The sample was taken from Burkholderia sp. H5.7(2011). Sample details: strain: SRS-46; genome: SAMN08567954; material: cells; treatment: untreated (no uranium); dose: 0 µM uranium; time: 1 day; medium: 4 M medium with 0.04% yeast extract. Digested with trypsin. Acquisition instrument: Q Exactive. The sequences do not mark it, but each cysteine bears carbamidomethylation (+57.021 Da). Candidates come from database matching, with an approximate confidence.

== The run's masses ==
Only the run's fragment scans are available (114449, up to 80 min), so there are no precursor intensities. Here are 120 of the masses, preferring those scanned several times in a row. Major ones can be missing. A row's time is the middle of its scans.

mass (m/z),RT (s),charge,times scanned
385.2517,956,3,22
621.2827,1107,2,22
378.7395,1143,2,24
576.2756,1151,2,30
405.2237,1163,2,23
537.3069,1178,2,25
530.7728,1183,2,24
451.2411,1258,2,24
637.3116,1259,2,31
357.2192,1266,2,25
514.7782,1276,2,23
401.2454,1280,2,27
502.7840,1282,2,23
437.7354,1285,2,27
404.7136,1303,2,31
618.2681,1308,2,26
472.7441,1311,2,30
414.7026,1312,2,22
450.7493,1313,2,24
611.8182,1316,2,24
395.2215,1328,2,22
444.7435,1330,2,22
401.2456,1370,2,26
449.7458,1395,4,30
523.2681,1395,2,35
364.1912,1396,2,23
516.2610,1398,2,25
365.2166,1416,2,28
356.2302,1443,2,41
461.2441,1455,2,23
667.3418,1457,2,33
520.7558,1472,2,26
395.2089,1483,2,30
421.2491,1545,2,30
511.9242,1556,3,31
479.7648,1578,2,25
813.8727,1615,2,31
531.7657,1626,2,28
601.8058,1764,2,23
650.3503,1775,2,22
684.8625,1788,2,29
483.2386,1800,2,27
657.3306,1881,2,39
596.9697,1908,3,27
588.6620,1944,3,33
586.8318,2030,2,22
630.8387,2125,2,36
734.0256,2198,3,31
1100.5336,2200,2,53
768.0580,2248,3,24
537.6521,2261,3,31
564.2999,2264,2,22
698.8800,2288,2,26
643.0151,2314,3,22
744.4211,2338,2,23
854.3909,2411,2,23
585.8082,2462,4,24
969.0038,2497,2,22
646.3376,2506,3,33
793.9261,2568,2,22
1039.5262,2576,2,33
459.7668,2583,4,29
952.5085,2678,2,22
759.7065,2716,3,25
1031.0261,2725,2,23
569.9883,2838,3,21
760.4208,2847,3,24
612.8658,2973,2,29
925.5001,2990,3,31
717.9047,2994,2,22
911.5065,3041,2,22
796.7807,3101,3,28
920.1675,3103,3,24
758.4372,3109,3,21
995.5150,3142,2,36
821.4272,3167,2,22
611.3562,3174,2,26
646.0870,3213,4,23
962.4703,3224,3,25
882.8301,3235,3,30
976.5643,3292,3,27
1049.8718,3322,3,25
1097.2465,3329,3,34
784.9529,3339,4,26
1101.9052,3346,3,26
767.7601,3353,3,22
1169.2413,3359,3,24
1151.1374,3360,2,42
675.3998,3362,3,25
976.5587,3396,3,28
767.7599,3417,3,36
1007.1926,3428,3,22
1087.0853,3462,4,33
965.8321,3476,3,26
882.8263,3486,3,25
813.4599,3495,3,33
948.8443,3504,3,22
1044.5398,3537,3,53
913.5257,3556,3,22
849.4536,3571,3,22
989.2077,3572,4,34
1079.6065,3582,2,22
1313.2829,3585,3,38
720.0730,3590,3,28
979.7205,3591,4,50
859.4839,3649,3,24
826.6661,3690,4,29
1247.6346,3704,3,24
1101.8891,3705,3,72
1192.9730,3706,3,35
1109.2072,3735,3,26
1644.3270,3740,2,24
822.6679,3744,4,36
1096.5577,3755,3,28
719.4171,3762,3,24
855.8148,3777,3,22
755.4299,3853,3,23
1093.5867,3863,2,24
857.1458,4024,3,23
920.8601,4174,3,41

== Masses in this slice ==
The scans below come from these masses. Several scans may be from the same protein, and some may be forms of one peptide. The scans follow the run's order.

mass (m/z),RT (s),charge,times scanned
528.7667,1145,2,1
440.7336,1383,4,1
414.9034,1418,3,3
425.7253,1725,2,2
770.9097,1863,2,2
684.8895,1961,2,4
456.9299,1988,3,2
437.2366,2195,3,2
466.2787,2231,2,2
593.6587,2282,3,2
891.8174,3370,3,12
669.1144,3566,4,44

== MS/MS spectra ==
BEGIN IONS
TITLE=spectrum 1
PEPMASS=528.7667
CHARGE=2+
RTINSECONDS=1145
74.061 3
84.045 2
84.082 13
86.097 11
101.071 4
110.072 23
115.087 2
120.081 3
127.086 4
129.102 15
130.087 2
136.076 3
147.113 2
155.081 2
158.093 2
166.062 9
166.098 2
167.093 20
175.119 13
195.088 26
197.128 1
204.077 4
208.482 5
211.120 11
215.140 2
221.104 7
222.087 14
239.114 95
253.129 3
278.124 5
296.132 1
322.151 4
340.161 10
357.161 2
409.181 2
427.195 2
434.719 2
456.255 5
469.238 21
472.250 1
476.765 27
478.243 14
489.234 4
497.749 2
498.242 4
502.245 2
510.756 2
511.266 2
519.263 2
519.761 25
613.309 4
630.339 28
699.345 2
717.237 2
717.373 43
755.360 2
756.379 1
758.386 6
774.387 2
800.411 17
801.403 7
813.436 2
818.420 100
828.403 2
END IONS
Call: THTSPMQVR [firm, 99%]
Fragment matches: 175.119 (y1); 630.339 (y5); 717.373 (y6); 818.420 (y7); 478.243 (y8(2+)); 239.114 (b2); 340.161 (b3); 427.195 (b4); 158.093 (y1-NH3); 613.309 (y5-NH3); 800.411 (y7-H2O); 469.238 (y8-H2O(2+)); 221.104 (b2-H2O); 322.151 (b3-H2O); 409.181 (b4-H2O); 74.061 (a1); 211.120 (a2); 519.761 (precursor-H2O(2+)); 357.161 (int. PMQ); 84.045 (imm(Q-NH3)); 101.071 (imm(Q)); 110.072 (imm(H))

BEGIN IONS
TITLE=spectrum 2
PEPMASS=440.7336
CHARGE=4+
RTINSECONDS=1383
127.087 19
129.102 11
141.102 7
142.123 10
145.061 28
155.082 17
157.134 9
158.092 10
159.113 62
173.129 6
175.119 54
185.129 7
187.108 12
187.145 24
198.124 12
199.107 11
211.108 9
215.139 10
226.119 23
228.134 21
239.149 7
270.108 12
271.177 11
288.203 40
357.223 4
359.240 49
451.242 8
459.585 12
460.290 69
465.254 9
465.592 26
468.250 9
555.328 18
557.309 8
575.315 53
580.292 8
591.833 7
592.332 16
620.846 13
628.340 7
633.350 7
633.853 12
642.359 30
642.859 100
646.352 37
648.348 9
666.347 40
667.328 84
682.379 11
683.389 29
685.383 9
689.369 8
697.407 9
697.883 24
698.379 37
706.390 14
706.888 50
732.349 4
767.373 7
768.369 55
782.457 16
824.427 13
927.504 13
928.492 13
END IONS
Call: not identified

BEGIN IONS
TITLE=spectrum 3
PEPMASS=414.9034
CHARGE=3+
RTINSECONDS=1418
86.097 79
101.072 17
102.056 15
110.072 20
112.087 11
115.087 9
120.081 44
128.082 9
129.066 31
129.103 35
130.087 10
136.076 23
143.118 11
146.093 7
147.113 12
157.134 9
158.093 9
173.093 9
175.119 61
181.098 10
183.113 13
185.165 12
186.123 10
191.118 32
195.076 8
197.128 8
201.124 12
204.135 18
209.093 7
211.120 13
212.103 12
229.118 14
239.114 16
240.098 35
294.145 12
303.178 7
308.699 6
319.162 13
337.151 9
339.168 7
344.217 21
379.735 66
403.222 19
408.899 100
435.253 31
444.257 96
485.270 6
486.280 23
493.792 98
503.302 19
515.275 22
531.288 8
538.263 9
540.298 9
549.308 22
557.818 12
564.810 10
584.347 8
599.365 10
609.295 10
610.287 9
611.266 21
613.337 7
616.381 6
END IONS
Call: QQVEAALTARR [firm, 99%]
Fragment matches: 175.119 (y1); 503.302 (y4); 308.699 (y5(2+)); 344.217 (y6(2+)); 379.735 (y7(2+)); 444.257 (y8(2+)); 493.792 (y9(2+)); 557.818 (y10(2+)); 158.093 (y1-NH3); 486.280 (y4-NH3); 599.365 (y5-NH3); 435.253 (y8-H2O(2+)); 549.308 (y10-NH3(2+)); 239.114 (b2-H2O); 240.098 (b2-NH3); 339.168 (b3-NH3); 538.263 (b5-H2O); 609.295 (b6-H2O); 610.287 (b6-NH3); 101.072 (a1); 408.899 (precursor-H2O(3+)); 173.093 (int. TA); 201.124 (int. VE-CO); 229.118 (int. VE); 86.097 (imm(L/I)); 102.056 (imm(E)); 112.087 (imm(R-NH3))

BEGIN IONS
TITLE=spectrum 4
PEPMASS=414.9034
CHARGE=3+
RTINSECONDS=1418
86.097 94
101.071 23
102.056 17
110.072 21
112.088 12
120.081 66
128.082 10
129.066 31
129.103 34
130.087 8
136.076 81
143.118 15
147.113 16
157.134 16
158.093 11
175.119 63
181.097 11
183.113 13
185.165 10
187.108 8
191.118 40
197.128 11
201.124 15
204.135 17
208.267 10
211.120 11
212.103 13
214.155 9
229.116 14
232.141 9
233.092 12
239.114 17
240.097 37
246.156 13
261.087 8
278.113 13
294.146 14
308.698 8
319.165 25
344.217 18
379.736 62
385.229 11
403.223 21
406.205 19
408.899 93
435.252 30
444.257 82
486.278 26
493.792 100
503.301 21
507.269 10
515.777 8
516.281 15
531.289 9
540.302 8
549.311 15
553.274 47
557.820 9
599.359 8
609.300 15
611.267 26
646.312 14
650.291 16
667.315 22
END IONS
The same precursor as scan 3 and at about the same time. Recurring here: scan 3's y1, y4, y5(2+), y6(2+), y7(2+), y8(2+), y9(2+) and y10(2+).
Call: QQVEAALTARR [firm, 99%]
Fragment matches: 175.119 (y1); 503.301 (y4); 308.698 (y5(2+)); 344.217 (y6(2+)); 379.736 (y7(2+)); 444.257 (y8(2+)); 493.792 (y9(2+)); 557.820 (y10(2+)); 158.093 (y1-NH3); 385.229 (y3-NH3); 486.278 (y4-NH3); 599.359 (y5-NH3); 435.252 (y8-H2O(2+)); 549.311 (y10-NH3(2+)); 239.114 (b2-H2O); 240.097 (b2-NH3); 609.300 (b6-H2O); 101.071 (a1); 408.899 (precursor-H2O(3+)); 201.124 (int. VE-CO); 229.116 (int. VE); 86.097 (imm(L/I)); 102.056 (imm(E)); 112.088 (imm(R-NH3))

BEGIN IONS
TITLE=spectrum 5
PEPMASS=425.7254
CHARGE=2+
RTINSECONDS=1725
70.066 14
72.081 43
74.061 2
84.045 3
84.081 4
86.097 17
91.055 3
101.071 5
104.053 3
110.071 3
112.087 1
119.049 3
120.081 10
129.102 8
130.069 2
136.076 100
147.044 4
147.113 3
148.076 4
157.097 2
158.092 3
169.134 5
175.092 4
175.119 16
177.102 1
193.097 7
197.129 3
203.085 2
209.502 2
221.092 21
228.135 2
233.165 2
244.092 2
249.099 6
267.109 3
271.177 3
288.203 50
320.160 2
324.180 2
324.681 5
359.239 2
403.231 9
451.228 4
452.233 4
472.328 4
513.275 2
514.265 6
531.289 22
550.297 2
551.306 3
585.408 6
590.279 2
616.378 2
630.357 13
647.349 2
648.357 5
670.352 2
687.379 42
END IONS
Call: YGVQDLR [firm, 99%]
Fragment matches: 175.119 (y1); 288.203 (y2); 403.231 (y3); 531.289 (y4); 630.357 (y5); 687.379 (y6); 221.092 (b2); 320.160 (b3); 158.092 (y1-NH3); 271.177 (y2-NH3); 513.275 (y4-H2O); 514.265 (y4-NH3); 670.352 (y6-NH3); 193.097 (a2); 129.102 (int. GV-CO); 157.097 (int. GV); 228.135 (int. VQ); 244.092 (int. QD); 72.081 (imm(V)); 84.045 (imm(Q-NH3)); 86.097 (imm(L/I)); 101.071 (imm(Q)); 112.087 (imm(R-NH3)); 136.076 (imm(Y))

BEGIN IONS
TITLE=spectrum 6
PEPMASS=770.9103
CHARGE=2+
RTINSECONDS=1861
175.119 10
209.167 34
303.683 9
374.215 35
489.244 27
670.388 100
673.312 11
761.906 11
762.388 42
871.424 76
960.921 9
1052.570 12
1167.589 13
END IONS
Call: RVVTVDGPLDDAQR [good, 90%]
Fragment matches: 175.119 (y1); 374.215 (y3); 489.244 (y4); 871.424 (y8); 670.388 (b6); 1052.570 (b10); 1167.589 (b11); 761.906 (precursor-H2O(2+)); 762.388 (precursor-NH3(2+))

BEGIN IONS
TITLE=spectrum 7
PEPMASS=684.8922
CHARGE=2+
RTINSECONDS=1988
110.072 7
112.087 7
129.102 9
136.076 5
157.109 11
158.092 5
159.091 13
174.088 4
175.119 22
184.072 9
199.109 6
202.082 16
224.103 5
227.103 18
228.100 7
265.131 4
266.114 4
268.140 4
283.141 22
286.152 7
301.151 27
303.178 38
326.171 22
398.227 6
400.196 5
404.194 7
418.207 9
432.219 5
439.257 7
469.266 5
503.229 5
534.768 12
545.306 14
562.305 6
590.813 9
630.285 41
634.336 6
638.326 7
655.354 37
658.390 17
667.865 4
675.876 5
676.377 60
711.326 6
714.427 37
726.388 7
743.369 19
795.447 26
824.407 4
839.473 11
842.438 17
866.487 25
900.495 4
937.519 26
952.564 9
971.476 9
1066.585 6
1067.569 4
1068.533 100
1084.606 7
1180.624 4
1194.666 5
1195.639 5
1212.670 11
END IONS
Call: RQALADALLNQR [firm, 99%]
Fragment matches: 175.119 (y1); 303.178 (y2); 714.427 (y6); 900.495 (y8); 1084.606 (y10); 1212.670 (y11); 655.354 (b6); 726.388 (b7); 839.473 (b8); 952.564 (b9); 1066.585 (b10); 1194.666 (b11); 157.109 (y1-H2O); 158.092 (y1-NH3); 286.152 (y2-NH3); 400.196 (y3-NH3); 1067.569 (y10-NH3); 1195.639 (y11-NH3); 268.140 (b2-NH3); 638.326 (b6-NH3); 675.876 (precursor-H2O(2+)); 676.377 (precursor-NH3(2+)); 112.087 (imm(R-NH3))

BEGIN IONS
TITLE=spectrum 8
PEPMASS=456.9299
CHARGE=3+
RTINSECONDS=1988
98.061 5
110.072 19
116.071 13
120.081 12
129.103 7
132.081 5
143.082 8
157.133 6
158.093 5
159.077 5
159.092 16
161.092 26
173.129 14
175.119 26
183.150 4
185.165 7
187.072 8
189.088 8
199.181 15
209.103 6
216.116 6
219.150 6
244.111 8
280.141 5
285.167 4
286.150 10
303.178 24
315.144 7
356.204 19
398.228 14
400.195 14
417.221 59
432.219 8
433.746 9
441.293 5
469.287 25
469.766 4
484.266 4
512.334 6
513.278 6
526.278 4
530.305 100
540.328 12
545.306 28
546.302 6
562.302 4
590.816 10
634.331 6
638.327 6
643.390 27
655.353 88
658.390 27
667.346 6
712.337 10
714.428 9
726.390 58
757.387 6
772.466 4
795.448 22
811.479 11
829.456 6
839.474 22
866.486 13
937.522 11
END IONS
The same neutral mass as scan 7, at another charge and at about the same time. The peaks in common include scan 7's b6, b7, b8, y1, y2 and y6.
Call: RQALADALLNQR [firm, 99%]
Fragment matches: 175.119 (y1); 303.178 (y2); 417.221 (y3); 530.305 (y4); 643.390 (y5); 714.428 (y6); 829.456 (y7); 285.167 (b2); 356.204 (b3); 469.287 (b4); 540.328 (b5); 655.353 (b6); 726.390 (b7); 839.474 (b8); 158.093 (y1-NH3); 286.150 (y2-NH3); 400.195 (y3-NH3); 513.278 (y4-NH3); 638.327 (b6-NH3); 441.293 (a4); 512.334 (a5); 811.479 (a8); 159.077 (int. AD-CO); 187.072 (int. AD)

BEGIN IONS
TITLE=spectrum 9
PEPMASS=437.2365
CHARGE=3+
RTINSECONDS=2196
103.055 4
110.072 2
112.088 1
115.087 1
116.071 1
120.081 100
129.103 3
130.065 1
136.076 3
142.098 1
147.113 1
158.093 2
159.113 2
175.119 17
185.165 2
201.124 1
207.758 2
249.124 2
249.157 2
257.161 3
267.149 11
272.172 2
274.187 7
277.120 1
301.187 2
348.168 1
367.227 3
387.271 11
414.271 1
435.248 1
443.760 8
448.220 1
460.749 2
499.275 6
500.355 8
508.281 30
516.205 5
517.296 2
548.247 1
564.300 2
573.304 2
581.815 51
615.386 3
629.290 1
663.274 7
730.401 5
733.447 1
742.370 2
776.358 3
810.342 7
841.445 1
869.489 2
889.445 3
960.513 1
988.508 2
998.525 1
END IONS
Call: FFERDDILVR [firm, 99%]
Fragment matches: 175.119 (y1); 274.187 (y2); 387.271 (y3); 500.355 (y4); 615.386 (y5); 443.760 (y7(2+)); 508.281 (y8(2+)); 581.815 (y9(2+)); 810.342 (b6); 158.093 (y1-NH3); 257.161 (y2-NH3); 869.489 (y7-NH3); 435.248 (y7-NH3(2+)); 998.525 (y8-NH3); 499.275 (y8-H2O(2+)); 573.304 (y9-NH3(2+)); 267.149 (a2); 249.124 (int. FE-CO); 277.120 (int. FE); 516.205 (int. ERDD); 548.247 (int. FERD); 112.088 (imm(R-NH3)); 120.081 (imm(F))

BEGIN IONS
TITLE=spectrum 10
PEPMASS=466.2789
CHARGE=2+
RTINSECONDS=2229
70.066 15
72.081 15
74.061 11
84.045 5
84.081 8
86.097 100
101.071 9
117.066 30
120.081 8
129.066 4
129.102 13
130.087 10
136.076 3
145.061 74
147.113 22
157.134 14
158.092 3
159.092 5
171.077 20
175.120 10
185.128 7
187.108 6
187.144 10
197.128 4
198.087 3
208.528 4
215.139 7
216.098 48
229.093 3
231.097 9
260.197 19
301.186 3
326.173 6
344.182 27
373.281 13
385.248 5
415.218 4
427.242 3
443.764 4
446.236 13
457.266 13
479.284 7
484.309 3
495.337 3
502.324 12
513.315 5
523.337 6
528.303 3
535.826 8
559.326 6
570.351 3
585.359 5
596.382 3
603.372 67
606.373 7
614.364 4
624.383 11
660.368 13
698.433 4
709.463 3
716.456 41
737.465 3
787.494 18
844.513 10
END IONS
Call: SGALTELLK [firm, 99%]
Fragment matches: 147.113 (y1); 260.197 (y2); 373.281 (y3); 502.324 (y4); 603.372 (y5); 716.456 (y6); 787.494 (y7); 844.513 (y8); 145.061 (b2); 216.098 (b3); 129.102 (y1-H2O); 130.087 (y1-NH3); 484.309 (y4-H2O); 585.359 (y5-H2O); 385.248 (y7-H2O(2+)); 198.087 (b3-H2O); 117.066 (a2); 101.071 (int. GA-CO); 129.066 (int. GA); 157.134 (int. AL-CO); 185.128 (int. AL); 187.144 (int. LT-CO); 197.128 (int. LT-H2O); 215.139 (int. LT); 231.097 (int. TE); 326.173 (int. LTE-H2O); 344.182 (int. LTE); 415.218 (int. ALTE); 457.266 (int. LTEL); 74.061 (imm(T)); 84.045 (imm(E-H2O)); 84.081 (imm(K-NH3)); 86.097 (imm(L/I))

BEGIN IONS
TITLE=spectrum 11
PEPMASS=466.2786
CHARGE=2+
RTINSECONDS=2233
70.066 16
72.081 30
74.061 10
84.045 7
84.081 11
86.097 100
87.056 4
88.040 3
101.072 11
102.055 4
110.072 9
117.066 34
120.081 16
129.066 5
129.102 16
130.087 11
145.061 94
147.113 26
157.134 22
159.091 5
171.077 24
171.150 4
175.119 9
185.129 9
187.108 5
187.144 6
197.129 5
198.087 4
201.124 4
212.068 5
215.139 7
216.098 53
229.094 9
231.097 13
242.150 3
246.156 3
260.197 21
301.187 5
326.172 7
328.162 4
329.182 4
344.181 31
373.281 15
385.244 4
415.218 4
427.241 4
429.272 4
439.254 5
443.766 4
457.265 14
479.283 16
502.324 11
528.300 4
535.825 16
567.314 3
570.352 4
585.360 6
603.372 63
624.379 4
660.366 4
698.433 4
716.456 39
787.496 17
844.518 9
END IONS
The same precursor as scan 10 and at about the same time. Shared peaks include that scan's y1, y2, y3, y4, y5, y6, y7 and y8.
Call: SGALTELLK [firm, 99%]
Fragment matches: 147.113 (y1); 260.197 (y2); 373.281 (y3); 502.324 (y4); 603.372 (y5); 716.456 (y6); 787.496 (y7); 844.518 (y8); 145.061 (b2); 216.098 (b3); 329.182 (b4); 129.102 (y1-H2O); 130.087 (y1-NH3); 585.360 (y5-H2O); 385.244 (y7-H2O(2+)); 198.087 (b3-H2O); 117.066 (a2); 301.187 (a4); 101.072 (int. GA-CO); 129.066 (int. GA); 157.134 (int. AL-CO); 185.129 (int. AL); 187.144 (int. LT-CO); 197.129 (int. LT-H2O); 215.139 (int. LT); 231.097 (int. TE); 242.150 (int. GAL); 326.172 (int. LTE-H2O); 344.181 (int. LTE); 415.218 (int. ALTE); 457.265 (int. LTEL); 74.061 (imm(T)); 84.045 (imm(E-H2O)); 84.081 (imm(K-NH3)); 86.097 (imm(L/I)); 102.055 (imm(E))

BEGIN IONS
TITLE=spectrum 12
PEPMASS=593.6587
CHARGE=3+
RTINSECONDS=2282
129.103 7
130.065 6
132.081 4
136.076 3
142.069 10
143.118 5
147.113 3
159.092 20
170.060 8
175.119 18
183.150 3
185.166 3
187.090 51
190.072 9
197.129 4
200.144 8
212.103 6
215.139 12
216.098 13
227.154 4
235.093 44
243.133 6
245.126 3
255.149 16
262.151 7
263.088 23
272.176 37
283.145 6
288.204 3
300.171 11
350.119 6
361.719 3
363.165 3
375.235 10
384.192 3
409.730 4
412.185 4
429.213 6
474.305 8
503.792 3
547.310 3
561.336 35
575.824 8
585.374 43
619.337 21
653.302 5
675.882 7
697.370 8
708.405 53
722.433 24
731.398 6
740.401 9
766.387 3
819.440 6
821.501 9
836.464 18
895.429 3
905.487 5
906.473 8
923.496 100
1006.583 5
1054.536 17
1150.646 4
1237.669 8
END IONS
Call: WLEISGSGQVHPTVIR [firm, 99%]
Fragment matches: 175.119 (y1); 288.204 (y2); 585.374 (y5); 722.433 (y6); 361.719 (y6(2+)); 821.501 (y7); 1006.583 (y9); 503.792 (y9(2+)); 547.310 (y10(2+)); 1150.646 (y11); 575.824 (y11(2+)); 1237.669 (y12); 619.337 (y12(2+)); 675.882 (y13(2+)); 740.401 (y14(2+)); 300.171 (b2); 429.213 (b3); 731.398 (y14-H2O(2+)); 272.176 (a2); 159.092 (imm(W))
Likely co-fragmented peptide: MMSQFSVLSR (2+), giving 262.151 (y2); 263.088 (b2); 350.119 (b3); 375.235 (y3); 474.305 (y4); 561.336 (y5); 708.405 (y6); 836.464 (y7); 923.496 (y8); 1054.536 (y9)

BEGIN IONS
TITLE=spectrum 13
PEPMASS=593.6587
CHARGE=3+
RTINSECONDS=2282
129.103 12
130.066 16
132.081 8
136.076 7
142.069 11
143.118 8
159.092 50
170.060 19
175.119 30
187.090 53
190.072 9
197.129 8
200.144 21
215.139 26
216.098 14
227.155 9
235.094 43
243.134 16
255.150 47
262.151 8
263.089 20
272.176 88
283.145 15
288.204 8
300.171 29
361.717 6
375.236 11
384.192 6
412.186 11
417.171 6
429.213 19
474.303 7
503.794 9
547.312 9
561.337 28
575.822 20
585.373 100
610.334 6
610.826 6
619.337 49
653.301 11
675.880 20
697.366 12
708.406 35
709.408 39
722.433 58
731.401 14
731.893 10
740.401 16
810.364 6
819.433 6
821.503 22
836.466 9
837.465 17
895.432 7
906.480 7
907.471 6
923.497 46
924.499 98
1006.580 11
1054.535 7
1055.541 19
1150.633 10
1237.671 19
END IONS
Same precursor as scan 12 and at about the same time. Recurring here: that scan's y9(2+), y10(2+), y11, y11(2+), y12, y12(2+), y13(2+) and y14(2+).
Call: WLEISGSGQVHPTVIR [firm, 99%]
Fragment matches: 175.119 (y1); 288.204 (y2); 585.373 (y5); 722.433 (y6); 361.717 (y6(2+)); 821.503 (y7); 1006.580 (y9); 503.794 (y9(2+)); 547.312 (y10(2+)); 1150.633 (y11); 575.822 (y11(2+)); 1237.671 (y12); 619.337 (y12(2+)); 675.880 (y13(2+)); 740.401 (y14(2+)); 300.171 (b2); 429.213 (b3); 610.334 (y12-H2O(2+)); 610.826 (y12-NH3(2+)); 731.401 (y14-H2O(2+)); 731.893 (y14-NH3(2+)); 272.176 (a2); 215.139 (int. LE-CO); 243.134 (int. LE); 159.092 (imm(W))
Likely co-fragmented peptide: MMSQFSVLSR (2+), giving 262.151 (y2); 263.089 (b2); 375.236 (y3); 474.303 (y4); 561.337 (y5); 708.406 (y6); 836.466 (y7); 923.497 (y8); 1054.535 (y9)

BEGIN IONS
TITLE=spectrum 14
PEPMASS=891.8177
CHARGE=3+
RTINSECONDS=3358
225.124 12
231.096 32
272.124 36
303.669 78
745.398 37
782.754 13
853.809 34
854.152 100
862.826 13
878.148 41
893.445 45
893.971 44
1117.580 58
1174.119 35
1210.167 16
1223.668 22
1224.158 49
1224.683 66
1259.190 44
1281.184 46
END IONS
Call: no confident match

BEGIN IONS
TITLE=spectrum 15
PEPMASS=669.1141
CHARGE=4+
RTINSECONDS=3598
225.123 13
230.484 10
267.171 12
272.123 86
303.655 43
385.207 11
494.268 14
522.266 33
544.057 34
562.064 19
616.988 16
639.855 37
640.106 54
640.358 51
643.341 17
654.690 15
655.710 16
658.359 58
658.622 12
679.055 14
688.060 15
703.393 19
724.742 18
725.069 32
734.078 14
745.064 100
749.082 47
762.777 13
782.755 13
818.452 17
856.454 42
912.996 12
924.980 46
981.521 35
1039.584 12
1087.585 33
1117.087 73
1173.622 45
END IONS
Call: unassigned

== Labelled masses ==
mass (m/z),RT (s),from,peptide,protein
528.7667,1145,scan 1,THTSPMQVR,pheS
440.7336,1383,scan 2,unknown,-
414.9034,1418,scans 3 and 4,QQVEAALTARR,pheS
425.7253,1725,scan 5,YGVQDLR,pheS
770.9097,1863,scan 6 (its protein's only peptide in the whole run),RVVTVDGPLDDAQR,OsmC family peroxiredoxin (A0AB74DHN1) (rests on one peptide)
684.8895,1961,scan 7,RQALADALLNQR,pheS
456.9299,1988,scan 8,RQALADALLNQR,pheS
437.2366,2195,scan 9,FFERDDILVR,pheS
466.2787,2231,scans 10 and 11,SGALTELLK,pheS
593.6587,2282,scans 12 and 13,WLEISGSGQVHPTVIR,pheS
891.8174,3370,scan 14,unknown,-
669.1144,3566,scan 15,unknown,-

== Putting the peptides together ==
- Scans 1, 3, 4, 5, 7, 8, 9, 10, 11, 12 and 13: 7 peptides of Phenylalanine--tRNA ligase alpha subunit (pheS, A0A2S8IWM5, Burkholderia cepacia). These scans cover residues 37-45, 67-88, 176-184, 242-251, 279-294 and 320-326 of its 340 residues.